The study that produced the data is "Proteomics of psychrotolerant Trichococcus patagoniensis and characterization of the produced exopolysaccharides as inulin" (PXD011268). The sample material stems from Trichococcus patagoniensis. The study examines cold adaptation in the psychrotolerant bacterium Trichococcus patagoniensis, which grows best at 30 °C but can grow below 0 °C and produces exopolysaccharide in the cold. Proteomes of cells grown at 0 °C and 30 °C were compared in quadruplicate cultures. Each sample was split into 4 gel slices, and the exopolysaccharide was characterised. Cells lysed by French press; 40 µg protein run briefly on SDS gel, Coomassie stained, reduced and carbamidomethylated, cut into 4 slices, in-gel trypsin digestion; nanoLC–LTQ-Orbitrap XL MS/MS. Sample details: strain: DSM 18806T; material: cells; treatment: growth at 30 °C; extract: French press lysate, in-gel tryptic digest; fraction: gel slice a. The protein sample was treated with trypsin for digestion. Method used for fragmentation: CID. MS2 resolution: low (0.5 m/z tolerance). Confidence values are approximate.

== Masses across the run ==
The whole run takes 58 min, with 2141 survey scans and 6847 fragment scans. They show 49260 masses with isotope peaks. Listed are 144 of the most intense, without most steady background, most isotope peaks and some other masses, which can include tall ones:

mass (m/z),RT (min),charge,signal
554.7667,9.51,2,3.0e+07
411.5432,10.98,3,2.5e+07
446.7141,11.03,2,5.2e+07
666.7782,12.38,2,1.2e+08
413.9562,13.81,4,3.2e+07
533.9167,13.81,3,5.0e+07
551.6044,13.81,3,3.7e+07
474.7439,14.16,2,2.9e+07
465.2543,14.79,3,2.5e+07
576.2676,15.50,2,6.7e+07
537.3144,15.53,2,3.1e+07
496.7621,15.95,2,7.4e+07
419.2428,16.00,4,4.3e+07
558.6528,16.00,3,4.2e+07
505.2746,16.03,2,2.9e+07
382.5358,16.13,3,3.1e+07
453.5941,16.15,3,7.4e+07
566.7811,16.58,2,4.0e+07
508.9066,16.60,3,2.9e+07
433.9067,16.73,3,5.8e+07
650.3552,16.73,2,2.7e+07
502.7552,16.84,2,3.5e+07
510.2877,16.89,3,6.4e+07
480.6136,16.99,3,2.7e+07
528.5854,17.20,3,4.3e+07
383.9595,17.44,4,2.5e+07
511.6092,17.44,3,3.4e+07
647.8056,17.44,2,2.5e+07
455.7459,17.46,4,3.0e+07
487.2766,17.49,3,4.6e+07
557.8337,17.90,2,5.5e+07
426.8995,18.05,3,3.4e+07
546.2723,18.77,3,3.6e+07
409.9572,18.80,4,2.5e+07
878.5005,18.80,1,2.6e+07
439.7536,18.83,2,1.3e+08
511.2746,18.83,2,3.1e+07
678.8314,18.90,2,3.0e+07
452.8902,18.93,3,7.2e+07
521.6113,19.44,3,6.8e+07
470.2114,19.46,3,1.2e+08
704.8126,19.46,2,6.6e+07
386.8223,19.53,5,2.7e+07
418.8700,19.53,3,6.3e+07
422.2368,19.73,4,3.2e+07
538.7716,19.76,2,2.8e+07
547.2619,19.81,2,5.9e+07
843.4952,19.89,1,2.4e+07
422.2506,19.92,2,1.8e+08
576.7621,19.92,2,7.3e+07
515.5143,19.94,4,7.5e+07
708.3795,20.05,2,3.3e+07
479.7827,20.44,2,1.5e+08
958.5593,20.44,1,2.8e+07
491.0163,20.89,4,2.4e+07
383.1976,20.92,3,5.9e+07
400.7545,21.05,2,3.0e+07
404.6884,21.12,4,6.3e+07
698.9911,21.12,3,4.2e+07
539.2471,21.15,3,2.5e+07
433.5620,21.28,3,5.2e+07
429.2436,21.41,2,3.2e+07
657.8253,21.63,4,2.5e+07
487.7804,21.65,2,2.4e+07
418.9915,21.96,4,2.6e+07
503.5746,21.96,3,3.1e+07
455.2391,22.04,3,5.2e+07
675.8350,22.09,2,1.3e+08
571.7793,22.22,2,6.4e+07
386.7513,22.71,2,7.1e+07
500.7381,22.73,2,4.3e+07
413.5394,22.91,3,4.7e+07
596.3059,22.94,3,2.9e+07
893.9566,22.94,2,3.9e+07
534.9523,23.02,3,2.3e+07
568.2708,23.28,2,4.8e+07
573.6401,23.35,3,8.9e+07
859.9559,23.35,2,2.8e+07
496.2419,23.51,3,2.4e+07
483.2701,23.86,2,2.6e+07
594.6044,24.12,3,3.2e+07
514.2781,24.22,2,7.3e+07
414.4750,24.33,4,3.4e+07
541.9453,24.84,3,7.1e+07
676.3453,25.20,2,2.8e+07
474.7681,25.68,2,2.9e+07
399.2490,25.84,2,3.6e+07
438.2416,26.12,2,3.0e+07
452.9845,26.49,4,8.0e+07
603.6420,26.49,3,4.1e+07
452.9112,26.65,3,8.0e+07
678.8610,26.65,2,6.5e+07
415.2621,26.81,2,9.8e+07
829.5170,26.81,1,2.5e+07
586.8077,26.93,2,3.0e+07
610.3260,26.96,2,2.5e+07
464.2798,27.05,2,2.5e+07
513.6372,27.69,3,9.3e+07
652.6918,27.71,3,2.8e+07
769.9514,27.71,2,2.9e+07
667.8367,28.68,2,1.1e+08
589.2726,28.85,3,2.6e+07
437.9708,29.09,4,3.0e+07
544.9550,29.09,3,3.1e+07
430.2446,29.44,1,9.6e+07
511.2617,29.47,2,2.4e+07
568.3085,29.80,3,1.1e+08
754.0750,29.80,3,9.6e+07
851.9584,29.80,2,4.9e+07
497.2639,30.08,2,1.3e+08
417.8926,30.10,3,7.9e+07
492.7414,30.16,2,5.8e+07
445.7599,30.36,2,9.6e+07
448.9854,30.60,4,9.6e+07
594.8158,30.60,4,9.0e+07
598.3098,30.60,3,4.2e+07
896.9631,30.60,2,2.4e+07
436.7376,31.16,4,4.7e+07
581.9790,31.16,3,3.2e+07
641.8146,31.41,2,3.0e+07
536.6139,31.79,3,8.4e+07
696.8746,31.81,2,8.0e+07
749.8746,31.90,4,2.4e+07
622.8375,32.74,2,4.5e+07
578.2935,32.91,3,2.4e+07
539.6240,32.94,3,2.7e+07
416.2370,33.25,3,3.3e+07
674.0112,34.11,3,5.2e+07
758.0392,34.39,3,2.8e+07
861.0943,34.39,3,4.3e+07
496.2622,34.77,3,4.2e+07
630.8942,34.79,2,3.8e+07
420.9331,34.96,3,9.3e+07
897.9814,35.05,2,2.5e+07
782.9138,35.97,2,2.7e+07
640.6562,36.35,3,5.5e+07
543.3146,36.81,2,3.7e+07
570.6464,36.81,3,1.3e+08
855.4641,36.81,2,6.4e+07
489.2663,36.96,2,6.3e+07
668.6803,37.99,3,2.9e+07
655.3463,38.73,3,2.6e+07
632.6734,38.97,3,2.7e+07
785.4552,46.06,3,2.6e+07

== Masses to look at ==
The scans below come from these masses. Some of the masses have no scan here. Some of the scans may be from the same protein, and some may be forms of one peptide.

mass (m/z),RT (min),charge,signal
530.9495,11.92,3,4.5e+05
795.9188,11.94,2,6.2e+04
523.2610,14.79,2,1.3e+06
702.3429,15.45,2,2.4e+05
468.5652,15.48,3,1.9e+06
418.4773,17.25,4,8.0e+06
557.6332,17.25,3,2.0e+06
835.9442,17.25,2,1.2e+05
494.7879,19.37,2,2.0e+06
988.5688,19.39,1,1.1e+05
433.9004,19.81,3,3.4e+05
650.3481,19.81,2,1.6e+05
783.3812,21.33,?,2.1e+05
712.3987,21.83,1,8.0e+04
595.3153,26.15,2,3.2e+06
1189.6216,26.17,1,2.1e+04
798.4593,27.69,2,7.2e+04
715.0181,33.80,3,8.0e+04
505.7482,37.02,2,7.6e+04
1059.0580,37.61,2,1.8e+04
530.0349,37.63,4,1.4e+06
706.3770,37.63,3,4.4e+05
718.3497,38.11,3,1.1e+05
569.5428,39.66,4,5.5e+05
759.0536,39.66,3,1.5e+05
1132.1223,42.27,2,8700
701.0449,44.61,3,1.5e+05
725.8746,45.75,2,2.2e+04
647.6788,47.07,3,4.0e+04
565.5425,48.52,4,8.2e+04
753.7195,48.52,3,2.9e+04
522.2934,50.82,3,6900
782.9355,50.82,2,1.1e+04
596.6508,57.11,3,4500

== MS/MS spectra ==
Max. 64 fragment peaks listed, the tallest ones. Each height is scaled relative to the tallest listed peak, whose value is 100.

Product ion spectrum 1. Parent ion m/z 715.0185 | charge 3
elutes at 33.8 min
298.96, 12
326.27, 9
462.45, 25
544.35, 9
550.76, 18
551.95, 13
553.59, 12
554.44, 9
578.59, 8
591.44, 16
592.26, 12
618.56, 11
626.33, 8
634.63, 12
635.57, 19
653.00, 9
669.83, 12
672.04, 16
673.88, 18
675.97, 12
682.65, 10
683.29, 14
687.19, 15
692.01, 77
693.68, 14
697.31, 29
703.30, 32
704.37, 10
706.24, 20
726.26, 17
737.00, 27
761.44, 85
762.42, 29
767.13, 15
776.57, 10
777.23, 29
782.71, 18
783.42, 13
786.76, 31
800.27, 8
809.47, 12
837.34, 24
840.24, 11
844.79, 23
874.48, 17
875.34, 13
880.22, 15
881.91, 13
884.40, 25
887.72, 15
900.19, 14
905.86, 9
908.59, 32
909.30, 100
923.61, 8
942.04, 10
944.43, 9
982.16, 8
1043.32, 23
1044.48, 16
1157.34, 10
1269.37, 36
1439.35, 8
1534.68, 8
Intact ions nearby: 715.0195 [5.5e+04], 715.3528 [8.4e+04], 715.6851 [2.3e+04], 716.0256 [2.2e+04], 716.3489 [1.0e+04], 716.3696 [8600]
Putative peptide: YYGSTVEKDPEIGIEWTR
Chance of being right: 99%
Ion assignments:
298.96, 12 n/a
326.27, 9 n/a
462.45, 25 y3
544.35, 9 n/a
550.76, 18 y9++
551.95, 13 n/a
553.59, 12 n/a
554.44, 9 n/a
578.59, 8 n/a
591.44, 16 y4
592.26, 12 n/a
618.56, 11 n/a
626.33, 8 b11-H2O++
634.63, 12 n/a
635.57, 19 b11++
653.00, 9 n/a
669.83, 12 n/a
672.04, 16 n/a
673.88, 18 n/a
675.97, 12 n/a
682.65, 10 n/a
683.29, 14 n/a
687.19, 15 n/a
692.01, 77 b12++
693.68, 14 n/a
697.31, 29 n/a
703.30, 32 n/a
704.37, 10 n/a
706.24, 20 n/a
726.26, 17 n/a
737.00, 27 y12++
761.44, 85 y6
762.42, 29 y6 iso1
767.13, 15 n/a
776.57, 10 n/a
777.23, 29 b14++
782.71, 18 n/a
783.42, 13 n/a
786.76, 31 y13++
800.27, 8 b7
809.47, 12 n/a
837.34, 24 y14++
840.24, 11 n/a
844.79, 23 n/a
874.48, 17 y7
875.34, 13 n/a
880.22, 15 n/a
881.91, 13 n/a
884.40, 25 n/a
887.72, 15 n/a
900.19, 14 n/a
905.86, 9 n/a
908.59, 32 n/a
909.30, 100 y16++
923.61, 8 n/a
942.04, 10 n/a
944.43, 9 n/a
982.16, 8 n/a
1043.32, 23 b9
1044.48, 16 b9 iso1
1157.34, 10 n/a
1269.37, 36 b11
1439.35, 8 n/a
1534.68, 8 b14-H2O

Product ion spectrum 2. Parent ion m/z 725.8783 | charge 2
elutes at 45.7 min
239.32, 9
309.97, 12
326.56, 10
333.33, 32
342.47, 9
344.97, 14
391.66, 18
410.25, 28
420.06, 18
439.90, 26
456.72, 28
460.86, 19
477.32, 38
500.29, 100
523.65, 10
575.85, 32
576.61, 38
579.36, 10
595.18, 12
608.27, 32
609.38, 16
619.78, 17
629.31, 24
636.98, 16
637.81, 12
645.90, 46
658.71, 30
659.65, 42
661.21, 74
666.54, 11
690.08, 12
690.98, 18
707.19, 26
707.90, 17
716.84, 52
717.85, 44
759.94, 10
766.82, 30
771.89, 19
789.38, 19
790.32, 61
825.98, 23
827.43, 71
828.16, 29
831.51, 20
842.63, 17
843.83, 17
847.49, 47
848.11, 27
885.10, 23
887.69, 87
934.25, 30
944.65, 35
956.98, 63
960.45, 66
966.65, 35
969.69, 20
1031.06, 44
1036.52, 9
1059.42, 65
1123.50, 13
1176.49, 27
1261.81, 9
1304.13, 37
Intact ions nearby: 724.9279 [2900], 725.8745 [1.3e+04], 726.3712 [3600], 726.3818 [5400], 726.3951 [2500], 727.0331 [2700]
Putative peptide: YDIVEAVLQSGEK
Chance of being right: 99%
Ion assignments:
239.32, 9 n/a
309.97, 12 n/a
326.56, 10 n/a
333.33, 32 n/a
342.47, 9 n/a
344.97, 14 n/a
391.66, 18 n/a
410.25, 28 n/a
420.06, 18 y4
439.90, 26 n/a
456.72, 28 n/a
460.86, 19 n/a
477.32, 38 n/a
500.29, 100 n/a
523.65, 10 n/a
575.85, 32 n/a
576.61, 38 n/a
579.36, 10 n/a
595.18, 12 n/a
608.27, 32 n/a
609.38, 16 n/a
619.78, 17 n/a
629.31, 24 n/a
636.98, 16 n/a
637.81, 12 n/a
645.90, 46 n/a
658.71, 30 n/a
659.65, 42 n/a
661.21, 74 y6
666.54, 11 n/a
690.08, 12 n/a
690.98, 18 n/a
707.19, 26 n/a
707.90, 17 n/a
716.84, 52 p-H2O++
717.85, 44 n/a
759.94, 10 n/a
766.82, 30 n/a
771.89, 19 n/a
789.38, 19 n/a
790.32, 61 b7
825.98, 23 n/a
827.43, 71 n/a
828.16, 29 n/a
831.51, 20 y8
842.63, 17 n/a
843.83, 17 n/a
847.49, 47 n/a
848.11, 27 n/a
885.10, 23 n/a
887.69, 87 n/a
934.25, 30 n/a
944.65, 35 n/a
956.98, 63 n/a
960.45, 66 y9
966.65, 35 n/a
969.69, 20 n/a
1031.06, 44 n/a
1036.52, 9 n/a
1059.42, 65 y10
1123.50, 13 n/a
1176.49, 27 n/a
1261.81, 9 n/a
1304.13, 37 n/a

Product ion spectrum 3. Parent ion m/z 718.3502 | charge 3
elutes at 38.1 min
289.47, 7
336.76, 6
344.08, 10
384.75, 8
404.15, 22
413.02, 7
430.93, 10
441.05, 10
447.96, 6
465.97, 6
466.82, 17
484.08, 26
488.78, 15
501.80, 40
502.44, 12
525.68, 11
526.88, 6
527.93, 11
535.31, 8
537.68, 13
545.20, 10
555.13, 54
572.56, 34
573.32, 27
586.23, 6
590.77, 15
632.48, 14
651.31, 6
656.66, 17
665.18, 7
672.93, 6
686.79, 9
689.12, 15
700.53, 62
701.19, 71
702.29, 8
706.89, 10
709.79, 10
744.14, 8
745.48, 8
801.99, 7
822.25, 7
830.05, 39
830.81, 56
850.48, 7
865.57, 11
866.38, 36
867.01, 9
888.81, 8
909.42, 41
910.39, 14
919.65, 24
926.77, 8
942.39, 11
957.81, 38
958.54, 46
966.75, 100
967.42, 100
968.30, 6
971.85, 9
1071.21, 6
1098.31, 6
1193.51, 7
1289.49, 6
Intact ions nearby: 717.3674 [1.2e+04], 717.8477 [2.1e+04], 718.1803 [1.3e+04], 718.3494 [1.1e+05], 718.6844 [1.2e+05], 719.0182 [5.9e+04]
Putative peptide: GYDSAGIFVVDAENQGHVFK
Chance of being right: 90%
Ion assignments:
289.47, 7 n/a
336.76, 6 n/a
344.08, 10 n/a
384.75, 8 n/a
404.15, 22 n/a
413.02, 7 n/a
430.93, 10 n/a
441.05, 10 n/a
447.96, 6 n/a
465.97, 6 n/a
466.82, 17 n/a
484.08, 26 n/a
488.78, 15 n/a
501.80, 40 n/a
502.44, 12 n/a
525.68, 11 n/a
526.88, 6 n/a
527.93, 11 n/a
535.31, 8 n/a
537.68, 13 n/a
545.20, 10 n/a
555.13, 54 n/a
572.56, 34 y10++
573.32, 27 n/a
586.23, 6 n/a
590.77, 15 n/a
632.48, 14 n/a
651.31, 6 n/a
656.66, 17 n/a
665.18, 7 n/a
672.93, 6 n/a
686.79, 9 n/a
689.12, 15 n/a
700.53, 62 n/a
701.19, 71 n/a
702.29, 8 n/a
706.89, 10 n/a
709.79, 10 n/a
744.14, 8 n/a
745.48, 8 y13++
801.99, 7 y14++
822.25, 7 n/a
830.05, 39 n/a
830.81, 56 y15++
850.48, 7 n/a
865.57, 11 n/a
866.38, 36 y16++
867.01, 9 n/a
888.81, 8 n/a
909.42, 41 y17++
910.39, 14 n/a
919.65, 24 n/a
926.77, 8 n/a
942.39, 11 n/a
957.81, 38 n/a
958.54, 46 y8
966.75, 100 y18++
967.42, 100 n/a
968.30, 6 n/a
971.85, 9 n/a
1071.21, 6 n/a
1098.31, 6 n/a
1193.51, 7 n/a
1289.49, 6 n/a

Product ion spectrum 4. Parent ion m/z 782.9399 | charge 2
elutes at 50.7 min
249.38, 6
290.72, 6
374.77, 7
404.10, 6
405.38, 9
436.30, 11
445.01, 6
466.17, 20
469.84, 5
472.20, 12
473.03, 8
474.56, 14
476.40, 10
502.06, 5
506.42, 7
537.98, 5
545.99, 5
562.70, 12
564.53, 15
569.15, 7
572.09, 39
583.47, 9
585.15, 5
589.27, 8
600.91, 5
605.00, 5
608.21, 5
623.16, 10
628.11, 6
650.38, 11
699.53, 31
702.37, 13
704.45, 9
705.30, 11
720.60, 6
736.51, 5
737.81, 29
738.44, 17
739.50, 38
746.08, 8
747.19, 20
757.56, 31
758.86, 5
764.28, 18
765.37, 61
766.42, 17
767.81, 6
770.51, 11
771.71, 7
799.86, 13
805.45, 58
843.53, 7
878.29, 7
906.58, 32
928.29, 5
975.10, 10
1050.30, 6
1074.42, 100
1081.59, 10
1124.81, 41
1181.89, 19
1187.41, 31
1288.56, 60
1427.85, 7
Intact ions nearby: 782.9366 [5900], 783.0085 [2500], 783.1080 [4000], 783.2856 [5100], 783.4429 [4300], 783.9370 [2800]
Putative peptide: YLTLPADVLITSMK
Chance of being right: 90%
Ion assignments:
249.38, 6 n/a
290.72, 6 n/a
374.77, 7 n/a
404.10, 6 n/a
405.38, 9 n/a
436.30, 11 n/a
445.01, 6 n/a
466.17, 20 y4
469.84, 5 n/a
472.20, 12 n/a
473.03, 8 n/a
474.56, 14 n/a
476.40, 10 n/a
502.06, 5 n/a
506.42, 7 n/a
537.98, 5 y10++
545.99, 5 n/a
562.70, 12 n/a
564.53, 15 n/a
569.15, 7 n/a
572.09, 39 n/a
583.47, 9 n/a
585.15, 5 y11-H2O++
589.27, 8 n/a
600.91, 5 n/a
605.00, 5 n/a
608.21, 5 n/a
623.16, 10 n/a
628.11, 6 n/a
650.38, 11 n/a
699.53, 31 n/a
702.37, 13 n/a
704.45, 9 n/a
705.30, 11 n/a
720.60, 6 n/a
736.51, 5 n/a
737.81, 29 n/a
738.44, 17 n/a
739.50, 38 n/a
746.08, 8 n/a
747.19, 20 n/a
757.56, 31 n/a
758.86, 5 n/a
764.28, 18 n/a
765.37, 61 n/a
766.42, 17 n/a
767.81, 6 n/a
770.51, 11 n/a
771.71, 7 n/a
799.86, 13 n/a
805.45, 58 n/a
843.53, 7 n/a
878.29, 7 n/a
906.58, 32 y8
928.29, 5 n/a
975.10, 10 n/a
1050.30, 6 n/a
1074.42, 100 y10
1081.59, 10 b10-H2O
1124.81, 41 n/a
1181.89, 19 n/a
1187.41, 31 y11
1288.56, 60 y12
1427.85, 7 n/a

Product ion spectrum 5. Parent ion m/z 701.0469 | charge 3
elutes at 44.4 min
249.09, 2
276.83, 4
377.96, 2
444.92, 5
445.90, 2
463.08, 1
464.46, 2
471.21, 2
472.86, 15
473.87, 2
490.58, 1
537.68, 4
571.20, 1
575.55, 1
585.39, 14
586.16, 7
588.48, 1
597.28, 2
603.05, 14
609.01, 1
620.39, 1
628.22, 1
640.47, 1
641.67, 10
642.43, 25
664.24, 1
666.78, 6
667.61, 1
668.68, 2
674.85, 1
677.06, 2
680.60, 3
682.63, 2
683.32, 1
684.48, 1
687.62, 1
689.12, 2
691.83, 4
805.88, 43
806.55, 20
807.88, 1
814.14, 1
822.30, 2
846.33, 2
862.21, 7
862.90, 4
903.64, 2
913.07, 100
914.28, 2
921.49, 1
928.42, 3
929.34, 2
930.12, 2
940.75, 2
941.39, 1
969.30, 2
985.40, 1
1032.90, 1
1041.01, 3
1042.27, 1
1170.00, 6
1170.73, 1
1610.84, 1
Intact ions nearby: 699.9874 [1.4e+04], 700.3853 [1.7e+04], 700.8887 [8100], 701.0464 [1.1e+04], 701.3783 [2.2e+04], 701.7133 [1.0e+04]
Putative peptide: YLTLPADVLITSMKDHQR
Chance of being right: 90%
Ion assignments:
249.09, 2 a2
276.83, 4 n/a
377.96, 2 b3
444.92, 5 n/a
445.90, 2 n/a
463.08, 1 n/a
464.46, 2 n/a
471.21, 2 n/a
472.86, 15 n/a
473.87, 2 n/a
490.58, 1 n/a
537.68, 4 y14+++
571.20, 1 n/a
575.55, 1 n/a
585.39, 14 n/a
586.16, 7 n/a
588.48, 1 n/a
597.28, 2 n/a
603.05, 14 y16-H2O+++
609.01, 1 n/a
620.39, 1 n/a
628.22, 1 n/a
640.47, 1 n/a
641.67, 10 n/a
642.43, 25 b6-NH3
664.24, 1 n/a
666.78, 6 n/a
667.61, 1 n/a
668.68, 2 n/a
674.85, 1 n/a
677.06, 2 n/a
680.60, 3 n/a
682.63, 2 n/a
683.32, 1 n/a
684.48, 1 n/a
687.62, 1 n/a
689.12, 2 n/a
691.83, 4 n/a
805.88, 43 y14++
806.55, 20 n/a
807.88, 1 n/a
814.14, 1 n/a
822.30, 2 b15-H2O++
846.33, 2 n/a
862.21, 7 n/a
862.90, 4 y15++
903.64, 2 n/a
913.07, 100 y16++
914.28, 2 n/a
921.49, 1 n/a
928.42, 3 n/a
929.34, 2 n/a
930.12, 2 n/a
940.75, 2 n/a
941.39, 1 n/a
969.30, 2 n/a
985.40, 1 n/a
1032.90, 1 n/a
1041.01, 3 n/a
1042.27, 1 n/a
1170.00, 6 n/a
1170.73, 1 n/a
1610.84, 1 n/a

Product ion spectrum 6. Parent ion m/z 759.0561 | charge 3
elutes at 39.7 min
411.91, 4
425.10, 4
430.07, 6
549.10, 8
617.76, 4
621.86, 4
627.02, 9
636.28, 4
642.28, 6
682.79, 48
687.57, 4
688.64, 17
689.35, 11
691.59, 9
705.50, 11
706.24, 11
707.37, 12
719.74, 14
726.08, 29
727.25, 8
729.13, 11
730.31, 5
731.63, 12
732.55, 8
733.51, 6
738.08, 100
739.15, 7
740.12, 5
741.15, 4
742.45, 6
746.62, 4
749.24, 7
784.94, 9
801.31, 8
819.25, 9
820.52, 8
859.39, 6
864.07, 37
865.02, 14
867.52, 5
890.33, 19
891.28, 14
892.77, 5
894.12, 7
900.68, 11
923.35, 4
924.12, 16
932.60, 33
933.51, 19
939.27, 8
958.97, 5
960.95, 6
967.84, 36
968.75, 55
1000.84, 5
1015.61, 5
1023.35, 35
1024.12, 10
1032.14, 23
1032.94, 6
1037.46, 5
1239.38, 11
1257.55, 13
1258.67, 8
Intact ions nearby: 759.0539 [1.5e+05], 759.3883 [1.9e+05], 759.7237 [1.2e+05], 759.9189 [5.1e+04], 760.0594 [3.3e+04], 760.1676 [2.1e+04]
Putative peptide: VLQAHSEEESFKAIM(ox)EALAR
Chance of being right: 99%
Ion assignments:
411.91, 4 n/a
425.10, 4 n/a
430.07, 6 y4
549.10, 8 b5
617.76, 4 y11-H2O++
621.86, 4 n/a
627.02, 9 y11++
636.28, 4 b6
642.28, 6 n/a
682.79, 48 n/a
687.57, 4 n/a
688.64, 17 y18+++
689.35, 11 n/a
691.59, 9 y12++
705.50, 11 n/a
706.24, 11 y6
707.37, 12 n/a
719.74, 14 b13-H2O++
726.08, 29 y19+++
727.25, 8 n/a
729.13, 11 b13++
730.31, 5 n/a
731.63, 12 n/a
732.55, 8 n/a
733.51, 6 n/a
738.08, 100 n/a
739.15, 7 n/a
740.12, 5 n/a
741.15, 4 n/a
742.45, 6 n/a
746.62, 4 n/a
749.24, 7 n/a
784.94, 9 n/a
801.31, 8 y7-H2O
819.25, 9 y7
820.52, 8 y14++
859.39, 6 n/a
864.07, 37 y15++
865.02, 14 n/a
867.52, 5 n/a
890.33, 19 y8
891.28, 14 y8 iso1
892.77, 5 n/a
894.12, 7 n/a
900.68, 11 n/a
923.35, 4 n/a
924.12, 16 n/a
932.60, 33 y16++
933.51, 19 n/a
939.27, 8 n/a
958.97, 5 n/a
960.95, 6 n/a
967.84, 36 y17++
968.75, 55 n/a
1000.84, 5 n/a
1015.61, 5 b18++
1023.35, 35 b9
1024.12, 10 n/a
1032.14, 23 y18++
1032.94, 6 n/a
1037.46, 5 n/a
1239.38, 11 b11-H2O
1257.55, 13 b11
1258.67, 8 b11 iso1

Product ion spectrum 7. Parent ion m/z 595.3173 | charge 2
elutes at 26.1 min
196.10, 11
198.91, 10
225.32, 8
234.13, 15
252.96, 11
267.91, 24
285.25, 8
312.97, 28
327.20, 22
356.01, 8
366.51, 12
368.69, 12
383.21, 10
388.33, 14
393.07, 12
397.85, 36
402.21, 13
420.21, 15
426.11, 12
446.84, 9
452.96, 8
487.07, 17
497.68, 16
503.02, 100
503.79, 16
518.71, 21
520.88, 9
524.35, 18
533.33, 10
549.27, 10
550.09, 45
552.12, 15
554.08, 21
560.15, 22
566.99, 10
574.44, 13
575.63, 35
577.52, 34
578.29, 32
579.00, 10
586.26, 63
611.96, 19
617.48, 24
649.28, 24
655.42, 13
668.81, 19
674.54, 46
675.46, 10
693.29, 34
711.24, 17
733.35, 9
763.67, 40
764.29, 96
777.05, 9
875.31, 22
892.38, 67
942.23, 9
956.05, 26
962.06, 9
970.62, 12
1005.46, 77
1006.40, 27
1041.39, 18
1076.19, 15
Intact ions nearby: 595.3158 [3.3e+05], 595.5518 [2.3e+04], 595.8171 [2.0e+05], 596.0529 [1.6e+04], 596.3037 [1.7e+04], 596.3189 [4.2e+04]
Putative peptide: IALQADGTWSK
Chance of being right: 99%
Ion assignments:
196.10, 11 n/a
198.91, 10 n/a
225.32, 8 n/a
234.13, 15 y2
252.96, 11 n/a
267.91, 24 n/a
285.25, 8 n/a
312.97, 28 n/a
327.20, 22 n/a
356.01, 8 n/a
366.51, 12 n/a
368.69, 12 n/a
383.21, 10 n/a
388.33, 14 n/a
393.07, 12 n/a
397.85, 36 n/a
402.21, 13 y3-H2O
420.21, 15 y3
426.11, 12 b4
446.84, 9 y8++
452.96, 8 n/a
487.07, 17 n/a
497.68, 16 n/a
503.02, 100 n/a
503.79, 16 n/a
518.71, 21 n/a
520.88, 9 n/a
524.35, 18 n/a
533.33, 10 n/a
549.27, 10 n/a
550.09, 45 n/a
552.12, 15 n/a
554.08, 21 n/a
560.15, 22 n/a
566.99, 10 n/a
574.44, 13 n/a
575.63, 35 n/a
577.52, 34 n/a
578.29, 32 y5
579.00, 10 n/a
586.26, 63 p-H2O++
611.96, 19 n/a
617.48, 24 n/a
649.28, 24 n/a
655.42, 13 n/a
668.81, 19 n/a
674.54, 46 n/a
675.46, 10 n/a
693.29, 34 y6
711.24, 17 n/a
733.35, 9 n/a
763.67, 40 n/a
764.29, 96 y7
777.05, 9 n/a
875.31, 22 n/a
892.38, 67 y8
942.23, 9 n/a
956.05, 26 n/a
962.06, 9 n/a
970.62, 12 n/a
1005.46, 77 y9
1006.40, 27 y9 iso1
1041.39, 18 n/a
1076.19, 15 n/a

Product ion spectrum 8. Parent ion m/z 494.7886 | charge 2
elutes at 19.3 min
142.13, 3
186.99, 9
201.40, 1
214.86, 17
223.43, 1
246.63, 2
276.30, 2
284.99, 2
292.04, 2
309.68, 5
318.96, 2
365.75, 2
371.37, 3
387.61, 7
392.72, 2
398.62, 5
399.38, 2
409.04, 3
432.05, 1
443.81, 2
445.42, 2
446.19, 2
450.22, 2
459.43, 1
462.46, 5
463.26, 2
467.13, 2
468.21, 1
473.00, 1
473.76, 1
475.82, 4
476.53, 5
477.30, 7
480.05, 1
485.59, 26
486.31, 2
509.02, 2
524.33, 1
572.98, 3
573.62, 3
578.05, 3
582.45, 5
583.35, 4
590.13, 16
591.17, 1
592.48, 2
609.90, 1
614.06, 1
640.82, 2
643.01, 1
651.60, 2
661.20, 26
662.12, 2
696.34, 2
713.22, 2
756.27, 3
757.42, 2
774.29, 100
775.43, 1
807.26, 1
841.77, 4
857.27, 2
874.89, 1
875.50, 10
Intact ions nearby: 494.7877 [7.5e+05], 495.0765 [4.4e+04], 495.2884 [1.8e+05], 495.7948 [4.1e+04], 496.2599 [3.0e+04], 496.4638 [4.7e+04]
Putative peptide: ITIAQSVEK
Chance of being right: 99%
Ion assignments:
142.13, 3 n/a
186.99, 9 a2
201.40, 1 n/a
214.86, 17 b2
223.43, 1 n/a
246.63, 2 n/a
276.30, 2 n/a
284.99, 2 n/a
292.04, 2 n/a
309.68, 5 n/a
318.96, 2 n/a
365.75, 2 n/a
371.37, 3 n/a
387.61, 7 y7++
392.72, 2 n/a
398.62, 5 n/a
399.38, 2 n/a
409.04, 3 n/a
432.05, 1 n/a
443.81, 2 n/a
445.42, 2 n/a
446.19, 2 n/a
450.22, 2 n/a
459.43, 1 n/a
462.46, 5 n/a
463.26, 2 n/a
467.13, 2 n/a
468.21, 1 n/a
473.00, 1 n/a
473.76, 1 n/a
475.82, 4 n/a
476.53, 5 n/a
477.30, 7 n/a
480.05, 1 n/a
485.59, 26 p-H2O++
486.31, 2 n/a
509.02, 2 n/a
524.33, 1 n/a
572.98, 3 n/a
573.62, 3 n/a
578.05, 3 n/a
582.45, 5 n/a
583.35, 4 n/a
590.13, 16 y5
591.17, 1 y5 iso1
592.48, 2 n/a
609.90, 1 n/a
614.06, 1 n/a
640.82, 2 n/a
643.01, 1 n/a
651.60, 2 n/a
661.20, 26 y6
662.12, 2 y6 iso1
696.34, 2 n/a
713.22, 2 n/a
756.27, 3 y7-H2O
757.42, 2 y7-H2O iso1
774.29, 100 y7
775.43, 1 y7 iso1
807.26, 1 n/a
841.77, 4 n/a
857.27, 2 n/a
874.89, 1 n/a
875.50, 10 y8

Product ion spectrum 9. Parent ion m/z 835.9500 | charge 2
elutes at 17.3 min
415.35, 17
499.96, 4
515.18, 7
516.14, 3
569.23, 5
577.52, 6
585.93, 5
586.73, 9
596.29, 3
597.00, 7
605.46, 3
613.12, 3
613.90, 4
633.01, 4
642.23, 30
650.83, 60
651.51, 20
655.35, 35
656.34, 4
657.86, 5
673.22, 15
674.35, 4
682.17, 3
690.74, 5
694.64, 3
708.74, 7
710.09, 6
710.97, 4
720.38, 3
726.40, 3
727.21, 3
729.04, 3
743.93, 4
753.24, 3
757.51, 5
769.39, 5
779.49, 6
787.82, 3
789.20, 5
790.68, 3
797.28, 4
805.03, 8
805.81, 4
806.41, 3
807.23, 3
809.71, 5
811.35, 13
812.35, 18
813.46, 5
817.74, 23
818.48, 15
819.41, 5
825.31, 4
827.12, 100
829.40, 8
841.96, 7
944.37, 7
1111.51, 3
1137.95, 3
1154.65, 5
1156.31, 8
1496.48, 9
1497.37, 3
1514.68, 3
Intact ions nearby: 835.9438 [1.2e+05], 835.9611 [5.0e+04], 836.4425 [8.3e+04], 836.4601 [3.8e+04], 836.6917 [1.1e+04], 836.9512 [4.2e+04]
Putative peptide: LAADENLDGKEALRR
Chance of being right: 99%
Ion assignments:
415.35, 17 y7++
499.96, 4 b5
515.18, 7 y4
516.14, 3 y4 iso1
569.23, 5 n/a
577.52, 6 n/a
585.93, 5 n/a
586.73, 9 y10++
596.29, 3 n/a
597.00, 7 b6-NH3
605.46, 3 n/a
613.12, 3 n/a
613.90, 4 n/a
633.01, 4 n/a
642.23, 30 n/a
650.83, 60 y11++
651.51, 20 n/a
655.35, 35 n/a
656.34, 4 n/a
657.86, 5 n/a
673.22, 15 n/a
674.35, 4 n/a
682.17, 3 n/a
690.74, 5 n/a
694.64, 3 n/a
708.74, 7 n/a
710.09, 6 b7-NH3
710.97, 4 b7-NH3 iso1
720.38, 3 n/a
726.40, 3 n/a
727.21, 3 n/a
729.04, 3 n/a
743.93, 4 n/a
753.24, 3 n/a
757.51, 5 n/a
769.39, 5 n/a
779.49, 6 n/a
787.82, 3 n/a
789.20, 5 n/a
790.68, 3 n/a
797.28, 4 n/a
805.03, 8 n/a
805.81, 4 n/a
806.41, 3 n/a
807.23, 3 n/a
809.71, 5 n/a
811.35, 13 y7-H2O
812.35, 18 y7-NH3
813.46, 5 y7-NH3 iso1
817.74, 23 n/a
818.48, 15 n/a
819.41, 5 n/a
825.31, 4 b8-NH3
827.12, 100 p-H2O++
829.40, 8 y7
841.96, 7 n/a
944.37, 7 y8
1111.51, 3 n/a
1137.95, 3 n/a
1154.65, 5 n/a
1156.31, 8 b11
1496.48, 9 b14
1497.37, 3 b14 iso1
1514.68, 3 n/a

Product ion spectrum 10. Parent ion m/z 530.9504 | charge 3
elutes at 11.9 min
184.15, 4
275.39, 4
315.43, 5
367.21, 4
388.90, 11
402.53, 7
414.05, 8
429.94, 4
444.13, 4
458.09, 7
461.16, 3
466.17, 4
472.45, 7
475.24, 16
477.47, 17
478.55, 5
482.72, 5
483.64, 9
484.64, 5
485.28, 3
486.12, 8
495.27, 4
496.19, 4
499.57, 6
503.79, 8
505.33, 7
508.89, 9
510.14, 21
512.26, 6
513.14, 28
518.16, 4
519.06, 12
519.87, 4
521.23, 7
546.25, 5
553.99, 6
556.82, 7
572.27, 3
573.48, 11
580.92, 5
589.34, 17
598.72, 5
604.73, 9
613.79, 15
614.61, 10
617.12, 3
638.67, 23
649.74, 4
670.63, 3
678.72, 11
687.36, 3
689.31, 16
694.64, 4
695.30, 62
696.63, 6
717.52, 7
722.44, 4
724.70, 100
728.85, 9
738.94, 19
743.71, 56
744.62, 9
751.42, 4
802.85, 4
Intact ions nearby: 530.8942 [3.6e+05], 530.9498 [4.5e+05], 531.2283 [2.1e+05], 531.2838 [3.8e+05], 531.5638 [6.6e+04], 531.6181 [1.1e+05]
Putative peptide: AAATVASQDAVTEKTK
Chance of being right: 99%
Ion assignments:
184.15, 4 n/a
275.39, 4 n/a
315.43, 5 n/a
367.21, 4 n/a
388.90, 11 y7++
402.53, 7 n/a
414.05, 8 b5
429.94, 4 n/a
444.13, 4 n/a
458.09, 7 n/a
461.16, 3 n/a
466.17, 4 n/a
472.45, 7 n/a
475.24, 16 n/a
477.47, 17 n/a
478.55, 5 n/a
482.72, 5 n/a
483.64, 9 y14+++
484.64, 5 n/a
485.28, 3 b6
486.12, 8 n/a
495.27, 4 n/a
496.19, 4 n/a
499.57, 6 n/a
503.79, 8 n/a
505.33, 7 y4
508.89, 9 n/a
510.14, 21 y9++
512.26, 6 n/a
513.14, 28 n/a
518.16, 4 n/a
519.06, 12 n/a
519.87, 4 n/a
521.23, 7 n/a
546.25, 5 n/a
553.99, 6 y10++
556.82, 7 n/a
572.27, 3 b7
573.48, 11 n/a
580.92, 5 n/a
589.34, 17 y11++ or y5-NH3
598.72, 5 n/a
604.73, 9 n/a
613.79, 15 n/a
614.61, 10 n/a
617.12, 3 n/a
638.67, 23 y12++
649.74, 4 n/a
670.63, 3 n/a
678.72, 11 n/a
687.36, 3 y6-H2O
689.31, 16 y13++
694.64, 4 n/a
695.30, 62 n/a
696.63, 6 n/a
717.52, 7 n/a
722.44, 4 n/a
724.70, 100 y14++
728.85, 9 n/a
738.94, 19 n/a
743.71, 56 n/a
744.62, 9 n/a
751.42, 4 n/a
802.85, 4 n/a

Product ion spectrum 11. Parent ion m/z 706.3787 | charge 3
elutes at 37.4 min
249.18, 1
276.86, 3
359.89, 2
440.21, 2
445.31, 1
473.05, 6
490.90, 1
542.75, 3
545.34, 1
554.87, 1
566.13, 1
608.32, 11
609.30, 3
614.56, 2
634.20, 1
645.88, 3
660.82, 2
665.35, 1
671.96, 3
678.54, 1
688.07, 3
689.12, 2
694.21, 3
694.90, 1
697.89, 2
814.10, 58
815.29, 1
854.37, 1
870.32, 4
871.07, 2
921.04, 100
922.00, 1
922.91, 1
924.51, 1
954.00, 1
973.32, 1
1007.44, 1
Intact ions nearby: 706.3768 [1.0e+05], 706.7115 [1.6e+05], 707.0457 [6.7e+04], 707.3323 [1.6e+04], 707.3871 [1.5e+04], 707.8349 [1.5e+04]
Compared with scan 5, this peptide measures about 16.00 Da heavier. Shifted by that mass, divided by the ion's charge: that scan's y14++ to 814.10, y14+++ to 542.75, y16++ to 921.04.
Putative peptide: YLTLPADVLITSM(ox)KDHQR
Chance of being right: 90%
Ion assignments:
249.18, 1 n/a
276.86, 3 b2
359.89, 2 n/a
440.21, 2 n/a
445.31, 1 n/a
473.05, 6 b4-H2O
490.90, 1 n/a
542.75, 3 y14+++
545.34, 1 n/a
554.87, 1 n/a
566.13, 1 n/a
608.32, 11 y16-H2O+++
609.30, 3 n/a
614.56, 2 n/a
634.20, 1 n/a
645.88, 3 n/a
660.82, 2 n/a
665.35, 1 n/a
671.96, 3 y11++
678.54, 1 n/a
688.07, 3 n/a
689.12, 2 n/a
694.21, 3 n/a
694.90, 1 n/a
697.89, 2 n/a
814.10, 58 y14++
815.29, 1 n/a
854.37, 1 n/a
870.32, 4 y15++
871.07, 2 n/a
921.04, 100 y16++
922.00, 1 n/a
922.91, 1 n/a
924.51, 1 n/a
954.00, 1 n/a
973.32, 1 n/a
1007.44, 1 n/a

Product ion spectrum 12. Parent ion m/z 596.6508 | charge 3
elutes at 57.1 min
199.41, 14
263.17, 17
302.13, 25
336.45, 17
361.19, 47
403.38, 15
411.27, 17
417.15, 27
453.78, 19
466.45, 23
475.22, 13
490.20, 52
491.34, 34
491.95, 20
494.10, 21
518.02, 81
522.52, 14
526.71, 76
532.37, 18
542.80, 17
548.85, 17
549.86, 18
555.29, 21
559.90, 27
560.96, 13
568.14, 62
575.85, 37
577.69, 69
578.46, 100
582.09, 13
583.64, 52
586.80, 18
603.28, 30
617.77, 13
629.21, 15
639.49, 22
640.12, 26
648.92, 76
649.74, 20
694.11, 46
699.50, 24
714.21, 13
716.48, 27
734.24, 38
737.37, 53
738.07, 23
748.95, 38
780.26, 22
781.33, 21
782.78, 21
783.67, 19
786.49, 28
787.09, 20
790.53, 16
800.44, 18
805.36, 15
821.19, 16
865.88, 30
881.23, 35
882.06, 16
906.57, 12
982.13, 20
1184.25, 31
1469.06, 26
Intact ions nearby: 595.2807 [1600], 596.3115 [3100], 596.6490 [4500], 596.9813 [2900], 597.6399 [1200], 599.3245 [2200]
Putative peptide: LTVPEELVTAMLEADR at M+1
Chance of being right: 99%
Ion assignments:
199.41, 14 n/a
263.17, 17 n/a
302.13, 25 y5++
336.45, 17 n/a
361.19, 47 y3
403.38, 15 y7++
411.27, 17 b4
417.15, 27 n/a
453.78, 19 y8++
466.45, 23 n/a
475.22, 13 n/a
490.20, 52 y4
491.34, 34 n/a
491.95, 20 b9++
494.10, 21 n/a
518.02, 81 n/a
522.52, 14 n/a
526.71, 76 n/a
532.37, 18 n/a
542.80, 17 n/a
548.85, 17 n/a
549.86, 18 n/a
555.29, 21 n/a
559.90, 27 y10++
560.96, 13 n/a
568.14, 62 n/a
575.85, 37 n/a
577.69, 69 n/a
578.46, 100 n/a
582.09, 13 n/a
583.64, 52 n/a
586.80, 18 n/a
603.28, 30 y5
617.77, 13 n/a
629.21, 15 n/a
639.49, 22 n/a
640.12, 26 n/a
648.92, 76 n/a
649.74, 20 n/a
694.11, 46 n/a
699.50, 24 n/a
714.21, 13 b13++
716.48, 27 n/a
734.24, 38 y6
737.37, 53 y13++
738.07, 23 n/a
748.95, 38 n/a
780.26, 22 n/a
781.33, 21 n/a
782.78, 21 n/a
783.67, 19 n/a
786.49, 28 n/a
787.09, 20 y14++
790.53, 16 n/a
800.44, 18 n/a
805.36, 15 y7
821.19, 16 n/a
865.88, 30 n/a
881.23, 35 b8
882.06, 16 b8 iso1
906.57, 12 y8
982.13, 20 n/a
1184.25, 31 n/a
1469.06, 26 n/a

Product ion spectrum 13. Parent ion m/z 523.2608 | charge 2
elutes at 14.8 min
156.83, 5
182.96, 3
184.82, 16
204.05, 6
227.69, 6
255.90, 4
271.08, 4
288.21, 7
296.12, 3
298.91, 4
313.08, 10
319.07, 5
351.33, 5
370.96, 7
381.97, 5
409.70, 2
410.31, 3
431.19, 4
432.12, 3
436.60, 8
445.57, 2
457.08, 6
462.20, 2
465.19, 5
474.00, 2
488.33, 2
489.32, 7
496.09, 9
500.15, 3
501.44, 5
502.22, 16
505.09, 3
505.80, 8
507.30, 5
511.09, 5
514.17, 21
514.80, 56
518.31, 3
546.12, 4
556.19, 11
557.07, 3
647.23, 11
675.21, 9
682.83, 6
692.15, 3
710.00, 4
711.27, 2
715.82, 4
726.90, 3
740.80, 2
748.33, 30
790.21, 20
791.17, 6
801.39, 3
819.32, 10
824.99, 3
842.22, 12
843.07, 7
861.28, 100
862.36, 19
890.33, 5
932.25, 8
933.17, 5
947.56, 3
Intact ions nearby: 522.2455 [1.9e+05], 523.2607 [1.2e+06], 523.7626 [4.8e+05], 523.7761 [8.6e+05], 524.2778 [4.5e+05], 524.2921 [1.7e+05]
Relative to scan 9, the neutral mass is about 625.38 Da lighter. The peaks in common include scan 9's b5. Moved by the same mass: scan 9's y7 to 204.05 (y2 here), y8 to 319.07 (y3 here).
Putative peptide: LAADENLDGK
Chance of being right: 99%
Ion assignments:
156.83, 5 n/a
182.96, 3 n/a
184.82, 16 b2
204.05, 6 y2
227.69, 6 n/a
255.90, 4 n/a
271.08, 4 n/a
288.21, 7 n/a
296.12, 3 n/a
298.91, 4 n/a
313.08, 10 n/a
319.07, 5 y3
351.33, 5 n/a
370.96, 7 b4
381.97, 5 n/a
409.70, 2 n/a
410.31, 3 n/a
431.19, 4 n/a
432.12, 3 y4
436.60, 8 n/a
445.57, 2 n/a
457.08, 6 n/a
462.20, 2 n/a
465.19, 5 n/a
474.00, 2 n/a
488.33, 2 n/a
489.32, 7 n/a
496.09, 9 n/a
500.15, 3 b5
501.44, 5 n/a
502.22, 16 n/a
505.09, 3 n/a
505.80, 8 n/a
507.30, 5 n/a
511.09, 5 n/a
514.17, 21 p-H2O++
514.80, 56 n/a
518.31, 3 n/a
546.12, 4 y5
556.19, 11 n/a
557.07, 3 n/a
647.23, 11 n/a
675.21, 9 y6
682.83, 6 n/a
692.15, 3 n/a
710.00, 4 n/a
711.27, 2 n/a
715.82, 4 n/a
726.90, 3 n/a
740.80, 2 n/a
748.33, 30 n/a
790.21, 20 y7
791.17, 6 y7 iso1
801.39, 3 n/a
819.32, 10 n/a
824.99, 3 n/a
842.22, 12 b8
843.07, 7 b8 iso1
861.28, 100 y8
862.36, 19 y8 iso1
890.33, 5 n/a
932.25, 8 y9
933.17, 5 y9 iso1
947.56, 3 n/a

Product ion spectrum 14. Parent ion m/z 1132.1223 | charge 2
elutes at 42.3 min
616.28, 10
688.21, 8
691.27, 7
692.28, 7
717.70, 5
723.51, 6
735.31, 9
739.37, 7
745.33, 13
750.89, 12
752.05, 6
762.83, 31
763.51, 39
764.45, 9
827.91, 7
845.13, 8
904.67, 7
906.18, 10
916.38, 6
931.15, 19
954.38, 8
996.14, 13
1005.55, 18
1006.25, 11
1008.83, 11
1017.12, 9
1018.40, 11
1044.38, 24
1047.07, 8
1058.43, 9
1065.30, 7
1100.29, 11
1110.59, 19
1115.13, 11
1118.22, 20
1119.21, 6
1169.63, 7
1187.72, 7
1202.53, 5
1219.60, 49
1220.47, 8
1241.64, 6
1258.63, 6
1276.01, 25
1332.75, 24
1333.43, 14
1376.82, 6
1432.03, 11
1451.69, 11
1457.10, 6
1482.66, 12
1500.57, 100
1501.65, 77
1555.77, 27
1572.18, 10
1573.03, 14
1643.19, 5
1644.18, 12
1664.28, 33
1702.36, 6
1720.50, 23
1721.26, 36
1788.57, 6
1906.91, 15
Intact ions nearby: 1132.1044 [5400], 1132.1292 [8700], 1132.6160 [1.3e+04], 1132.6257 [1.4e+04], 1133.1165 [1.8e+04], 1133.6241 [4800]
Putative peptide: VKEWGYPALTITNVAGSTLSR
Chance of being right: 90%
Ion assignments:
616.28, 10 n/a
688.21, 8 n/a
691.27, 7 y7
692.28, 7 n/a
717.70, 5 n/a
723.51, 6 n/a
735.31, 9 a6
739.37, 7 n/a
745.33, 13 b6-H2O
750.89, 12 y15++
752.05, 6 n/a
762.83, 31 n/a
763.51, 39 b6
764.45, 9 b6 iso1
827.91, 7 n/a
845.13, 8 n/a
904.67, 7 y9
906.18, 10 n/a
916.38, 6 n/a
931.15, 19 n/a
954.38, 8 n/a
996.14, 13 n/a
1005.55, 18 y10
1006.25, 11 n/a
1008.83, 11 n/a
1017.12, 9 n/a
1018.40, 11 y19++
1044.38, 24 b9
1047.07, 8 n/a
1058.43, 9 n/a
1065.30, 7 n/a
1100.29, 11 n/a
1110.59, 19 n/a
1115.13, 11 n/a
1118.22, 20 n/a
1119.21, 6 n/a
1169.63, 7 n/a
1187.72, 7 n/a
1202.53, 5 y12-NH3
1219.60, 49 y12
1220.47, 8 y12 iso1
1241.64, 6 b11-NH3
1258.63, 6 b11
1276.01, 25 n/a
1332.75, 24 y13
1333.43, 14 n/a
1376.82, 6 n/a
1432.03, 11 n/a
1451.69, 11 n/a
1457.10, 6 n/a
1482.66, 12 n/a
1500.57, 100 y15
1501.65, 77 y15 iso1
1555.77, 27 b14-NH3
1572.18, 10 n/a
1573.03, 14 b14
1643.19, 5 n/a
1644.18, 12 n/a
1664.28, 33 y16
1702.36, 6 n/a
1720.50, 23 n/a
1721.26, 36 y17
1788.57, 6 n/a
1906.91, 15 y18

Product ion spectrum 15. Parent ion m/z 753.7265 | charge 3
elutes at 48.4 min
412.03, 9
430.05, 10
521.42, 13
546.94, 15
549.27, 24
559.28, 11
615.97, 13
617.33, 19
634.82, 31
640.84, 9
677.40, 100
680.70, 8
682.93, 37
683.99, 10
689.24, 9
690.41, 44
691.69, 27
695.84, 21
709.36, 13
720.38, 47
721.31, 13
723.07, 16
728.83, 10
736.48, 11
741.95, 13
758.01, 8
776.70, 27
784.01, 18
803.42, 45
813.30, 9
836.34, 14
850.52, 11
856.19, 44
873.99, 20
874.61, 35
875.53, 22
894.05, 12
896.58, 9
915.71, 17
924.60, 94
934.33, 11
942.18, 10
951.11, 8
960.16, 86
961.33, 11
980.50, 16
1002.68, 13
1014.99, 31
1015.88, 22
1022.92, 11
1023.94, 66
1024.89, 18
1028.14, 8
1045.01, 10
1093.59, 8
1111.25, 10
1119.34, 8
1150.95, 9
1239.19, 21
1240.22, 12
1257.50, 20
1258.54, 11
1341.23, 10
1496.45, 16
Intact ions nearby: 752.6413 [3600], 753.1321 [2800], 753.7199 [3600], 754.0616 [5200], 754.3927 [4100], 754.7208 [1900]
Relative to scan 6, this peptide measures about 15.99 Da lighter. Shared peaks include scan 6's b5, b11, b13++ and y4. Moved by the same mass, divided by the ion's charge: that scan's y6 to 690.41, y7 to 803.42, y8 to 874.61, y15++ to 856.19, y16++ to 924.60.
Putative peptide: VLQAHSEEESFKAIMEALAR
Chance of being right: 99%
Ion assignments:
412.03, 9 n/a
430.05, 10 y4
521.42, 13 n/a
546.94, 15 b10-H2O++
549.27, 24 b5
559.28, 11 y5
615.97, 13 n/a
617.33, 19 n/a
634.82, 31 n/a
640.84, 9 n/a
677.40, 100 n/a
680.70, 8 n/a
682.93, 37 y18+++ or y12++
683.99, 10 n/a
689.24, 9 n/a
690.41, 44 y6
691.69, 27 n/a
695.84, 21 b19+++
709.36, 13 n/a
720.38, 47 n/a
721.31, 13 n/a
723.07, 16 n/a
728.83, 10 b13++
736.48, 11 n/a
741.95, 13 n/a
758.01, 8 n/a
776.70, 27 n/a
784.01, 18 n/a
803.42, 45 y7
813.30, 9 n/a
836.34, 14 n/a
850.52, 11 n/a
856.19, 44 y15++
873.99, 20 n/a
874.61, 35 y8
875.53, 22 y8 iso1
894.05, 12 n/a
896.58, 9 n/a
915.71, 17 b16++ or y16-H2O++
924.60, 94 y16++
934.33, 11 n/a
942.18, 10 n/a
951.11, 8 b17++ or y17-H2O++
960.16, 86 y17++
961.33, 11 n/a
980.50, 16 n/a
1002.68, 13 y9
1014.99, 31 y18-H2O++
1015.88, 22 n/a
1022.92, 11 n/a
1023.94, 66 y18++
1024.89, 18 n/a
1028.14, 8 n/a
1045.01, 10 n/a
1093.59, 8 n/a
1111.25, 10 n/a
1119.34, 8 n/a
1150.95, 9 n/a
1239.19, 21 n/a
1240.22, 12 n/a
1257.50, 20 b11
1258.54, 11 b11 iso1
1341.23, 10 n/a
1496.45, 16 n/a

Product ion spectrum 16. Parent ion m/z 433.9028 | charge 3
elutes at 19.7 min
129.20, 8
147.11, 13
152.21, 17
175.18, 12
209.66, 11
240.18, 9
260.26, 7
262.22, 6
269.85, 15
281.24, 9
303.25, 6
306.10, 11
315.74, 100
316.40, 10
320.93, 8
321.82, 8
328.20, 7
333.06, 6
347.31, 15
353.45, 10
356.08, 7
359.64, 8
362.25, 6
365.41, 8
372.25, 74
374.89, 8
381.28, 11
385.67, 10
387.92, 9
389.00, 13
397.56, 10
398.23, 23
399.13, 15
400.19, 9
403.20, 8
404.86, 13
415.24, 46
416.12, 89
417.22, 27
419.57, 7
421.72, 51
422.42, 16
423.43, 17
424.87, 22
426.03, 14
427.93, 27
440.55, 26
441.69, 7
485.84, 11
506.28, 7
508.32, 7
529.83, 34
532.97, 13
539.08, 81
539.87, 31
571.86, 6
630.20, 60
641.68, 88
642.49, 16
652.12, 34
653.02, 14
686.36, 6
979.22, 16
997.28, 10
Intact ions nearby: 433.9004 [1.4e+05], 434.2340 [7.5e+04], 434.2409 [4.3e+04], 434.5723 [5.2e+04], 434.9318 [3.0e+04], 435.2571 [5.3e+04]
Putative peptide: QLSEVLPDDKR
Chance of being right: 99%
Ion assignments:
129.20, 8 n/a
147.11, 13 n/a
152.21, 17 y2++
175.18, 12 y1
209.66, 11 y3++
240.18, 9 n/a
260.26, 7 n/a
262.22, 6 n/a
269.85, 15 n/a
281.24, 9 n/a
303.25, 6 y2
306.10, 11 n/a
315.74, 100 y5++
316.40, 10 n/a
320.93, 8 n/a
321.82, 8 n/a
328.20, 7 n/a
333.06, 6 n/a
347.31, 15 n/a
353.45, 10 n/a
356.08, 7 n/a
359.64, 8 n/a
362.25, 6 n/a
365.41, 8 n/a
372.25, 74 y6++
374.89, 8 n/a
381.28, 11 n/a
385.67, 10 n/a
387.92, 9 n/a
389.00, 13 n/a
397.56, 10 n/a
398.23, 23 n/a
399.13, 15 n/a
400.19, 9 n/a
403.20, 8 n/a
404.86, 13 n/a
415.24, 46 n/a
416.12, 89 n/a
417.22, 27 n/a
419.57, 7 n/a
421.72, 51 y7++
422.42, 16 n/a
423.43, 17 n/a
424.87, 22 n/a
426.03, 14 n/a
427.93, 27 p-H2O+++
440.55, 26 n/a
441.69, 7 n/a
485.84, 11 n/a
506.28, 7 n/a
508.32, 7 n/a
529.83, 34 y9++
532.97, 13 n/a
539.08, 81 n/a
539.87, 31 n/a
571.86, 6 n/a
630.20, 60 y5
641.68, 88 n/a
642.49, 16 n/a
652.12, 34 n/a
653.02, 14 n/a
686.36, 6 n/a
979.22, 16 n/a
997.28, 10 n/a

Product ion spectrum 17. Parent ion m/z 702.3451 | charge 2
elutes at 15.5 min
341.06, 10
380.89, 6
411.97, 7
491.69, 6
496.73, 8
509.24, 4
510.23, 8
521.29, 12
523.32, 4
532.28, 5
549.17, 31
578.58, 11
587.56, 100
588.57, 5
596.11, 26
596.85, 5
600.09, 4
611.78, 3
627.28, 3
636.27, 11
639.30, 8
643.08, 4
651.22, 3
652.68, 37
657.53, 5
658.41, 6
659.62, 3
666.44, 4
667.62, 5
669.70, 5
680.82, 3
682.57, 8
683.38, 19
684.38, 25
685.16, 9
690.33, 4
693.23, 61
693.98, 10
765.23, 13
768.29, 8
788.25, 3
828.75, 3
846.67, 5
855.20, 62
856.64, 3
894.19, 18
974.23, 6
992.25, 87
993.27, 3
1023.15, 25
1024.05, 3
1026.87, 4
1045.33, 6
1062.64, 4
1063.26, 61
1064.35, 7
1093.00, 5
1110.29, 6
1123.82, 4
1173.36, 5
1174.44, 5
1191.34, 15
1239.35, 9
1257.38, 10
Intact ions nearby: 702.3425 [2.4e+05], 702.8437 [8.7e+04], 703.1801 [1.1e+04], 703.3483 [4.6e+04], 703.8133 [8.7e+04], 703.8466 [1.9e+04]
Against scan 15, this peptide measures about 855.48 Da lighter. Recurring here: that scan's b5 and b11. Moved by the same mass, divided by the ion's charge: that scan's y16++ to 496.73 (y8++ here), y18++ to 596.11 (y10++ here).
Putative peptide: VLQAHSEEESFK
Chance of being right: 99%
Ion assignments:
341.06, 10 b3
380.89, 6 n/a
411.97, 7 b4
491.69, 6 n/a
496.73, 8 y8++
509.24, 4 n/a
510.23, 8 y4
521.29, 12 a5
523.32, 4 n/a
532.28, 5 n/a
549.17, 31 b5
578.58, 11 n/a
587.56, 100 n/a
588.57, 5 n/a
596.11, 26 y10++
596.85, 5 n/a
600.09, 4 n/a
611.78, 3 n/a
627.28, 3 n/a
636.27, 11 b6
639.30, 8 n/a
643.08, 4 n/a
651.22, 3 n/a
652.68, 37 y11++
657.53, 5 n/a
658.41, 6 n/a
659.62, 3 n/a
666.44, 4 n/a
667.62, 5 n/a
669.70, 5 n/a
680.82, 3 n/a
682.57, 8 n/a
683.38, 19 n/a
684.38, 25 n/a
685.16, 9 n/a
690.33, 4 n/a
693.23, 61 p-H2O++
693.98, 10 n/a
765.23, 13 b7
768.29, 8 y6
788.25, 3 n/a
828.75, 3 n/a
846.67, 5 n/a
855.20, 62 y7
856.64, 3 n/a
894.19, 18 b8
974.23, 6 y8-H2O
992.25, 87 y8
993.27, 3 y8 iso1
1023.15, 25 n/a
1024.05, 3 n/a
1026.87, 4 n/a
1045.33, 6 y9-H2O
1062.64, 4 n/a
1063.26, 61 y9
1064.35, 7 y9 iso1
1093.00, 5 n/a
1110.29, 6 b10
1123.82, 4 n/a
1173.36, 5 y10-H2O
1174.44, 5 n/a
1191.34, 15 y10
1239.35, 9 b11-H2O
1257.38, 10 b11

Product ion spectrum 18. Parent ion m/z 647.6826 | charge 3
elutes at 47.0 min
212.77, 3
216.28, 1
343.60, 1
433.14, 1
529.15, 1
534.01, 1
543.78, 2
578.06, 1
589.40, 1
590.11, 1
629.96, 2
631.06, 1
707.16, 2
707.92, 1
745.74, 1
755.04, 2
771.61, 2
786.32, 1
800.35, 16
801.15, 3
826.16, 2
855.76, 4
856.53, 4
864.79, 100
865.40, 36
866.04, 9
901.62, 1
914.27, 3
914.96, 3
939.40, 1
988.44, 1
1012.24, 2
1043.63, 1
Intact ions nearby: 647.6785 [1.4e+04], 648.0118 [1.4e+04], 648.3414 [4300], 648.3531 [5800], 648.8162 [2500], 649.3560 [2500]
Putative peptide: IVEGEEGALEKYLSYLK
Chance of being right: 90%
Ion assignments:
212.77, 3 b2
216.28, 1 n/a
343.60, 1 n/a
433.14, 1 n/a
529.15, 1 n/a
534.01, 1 n/a
543.78, 2 n/a
578.06, 1 n/a
589.40, 1 n/a
590.11, 1 n/a
629.96, 2 n/a
631.06, 1 n/a
707.16, 2 n/a
707.92, 1 n/a
745.74, 1 n/a
755.04, 2 n/a
771.61, 2 n/a
786.32, 1 n/a
800.35, 16 y14++
801.15, 3 n/a
826.16, 2 n/a
855.76, 4 y15-H2O++
856.53, 4 n/a
864.79, 100 y15++
865.40, 36 n/a
866.04, 9 n/a
901.62, 1 n/a
914.27, 3 n/a
914.96, 3 y16++
939.40, 1 n/a
988.44, 1 n/a
1012.24, 2 n/a
1043.63, 1 n/a

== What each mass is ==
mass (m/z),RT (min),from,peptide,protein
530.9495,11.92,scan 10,AAATVASQDAVTEKTK,ATP-binding cassette subfamily F protein uup (A0A2T5IKT8)
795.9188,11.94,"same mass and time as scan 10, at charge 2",AAATVASQDAVTEKTK,ATP-binding cassette subfamily F protein uup (A0A2T5IKT8)
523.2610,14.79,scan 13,LAADENLDGK,glmS
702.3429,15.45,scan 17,VLQAHSEEESFK,glyS
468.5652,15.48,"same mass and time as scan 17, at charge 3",VLQAHSEEESFK,glyS
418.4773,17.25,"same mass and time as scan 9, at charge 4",LAADENLDGKEALRR,glmS
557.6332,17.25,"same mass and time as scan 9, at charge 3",LAADENLDGKEALRR,glmS
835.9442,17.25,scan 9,LAADENLDGKEALRR,glmS
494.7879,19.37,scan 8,ITIAQSVEK,glyS
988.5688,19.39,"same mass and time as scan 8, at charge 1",ITIAQSVEK,glyS
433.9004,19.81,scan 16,QLSEVLPDDKR,ATP-binding cassette subfamily F protein uup (A0A2T5IKT8)
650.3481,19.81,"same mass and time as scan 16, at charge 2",QLSEVLPDDKR,ATP-binding cassette subfamily F protein uup (A0A2T5IKT8)
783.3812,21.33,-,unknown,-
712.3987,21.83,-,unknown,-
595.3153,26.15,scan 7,IALQADGTWSK,glyS
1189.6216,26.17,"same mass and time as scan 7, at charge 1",IALQADGTWSK,glyS
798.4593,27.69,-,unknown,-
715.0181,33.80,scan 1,YYGSTVEKDPEIGIEWTR,Oligopeptidase F (A0A2T5IR12)
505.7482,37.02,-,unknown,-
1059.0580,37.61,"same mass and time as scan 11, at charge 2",YLTLPADVLITSM(ox)KDHQR,glyS
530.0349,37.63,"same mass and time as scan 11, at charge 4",YLTLPADVLITSM(ox)KDHQR,glyS
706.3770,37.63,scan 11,YLTLPADVLITSM(ox)KDHQR,glyS
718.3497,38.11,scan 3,GYDSAGIFVVDAENQGHVFK,glmS
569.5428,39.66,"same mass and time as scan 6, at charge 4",VLQAHSEEESFKAIM(ox)EALAR,glyS
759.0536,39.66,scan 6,VLQAHSEEESFKAIM(ox)EALAR,glyS
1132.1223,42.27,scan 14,VKEWGYPALTITNVAGSTLSR,glmS
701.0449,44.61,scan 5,YLTLPADVLITSMKDHQR,glyS
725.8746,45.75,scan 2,YDIVEAVLQSGEK,glyS
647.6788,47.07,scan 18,IVEGEEGALEKYLSYLK,Oligopeptidase F (A0A2T5IR12)
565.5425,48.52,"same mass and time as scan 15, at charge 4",VLQAHSEEESFKAIMEALAR,glyS
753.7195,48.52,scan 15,VLQAHSEEESFKAIMEALAR,glyS
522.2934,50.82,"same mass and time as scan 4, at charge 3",YLTLPADVLITSMK,glyS
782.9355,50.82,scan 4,YLTLPADVLITSMK,glyS
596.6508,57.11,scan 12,LTVPEELVTAMLEADR at M+1,glmS

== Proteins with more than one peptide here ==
- Scans 1 and 18: 2 peptides of Oligopeptidase F (C8U37_10175, A0A2T5IR12). These scans cover residues 498-515 and 542-558 of its 605 residues.
- Scans 2, 4, 5, 6, 7, 8, 11, 15 and 17: 7 peptides of Glycine--tRNA ligase beta subunit (glyS, A0A2T5IKB5). These scans cover residues 78-88, 265-282, 336-344, 545-557 and 568-587 of its 687 residues.
- Scans 3, 9, 12, 13 and 14: 5 peptides of Glutamine--fructose-6-phosphate aminotransferase [isomerizing] (glmS, A0A2T5INW7). These scans cover residues 28-47, 135-149, 279-294 and 362-382 of its 602 residues.
- Scans 10 and 16: 2 peptides of ATP-binding cassette subfamily F protein uup (C8U37_1084, A0A2T5IKT8). These scans cover residues 389-399 and 546-561 of its 631 residues.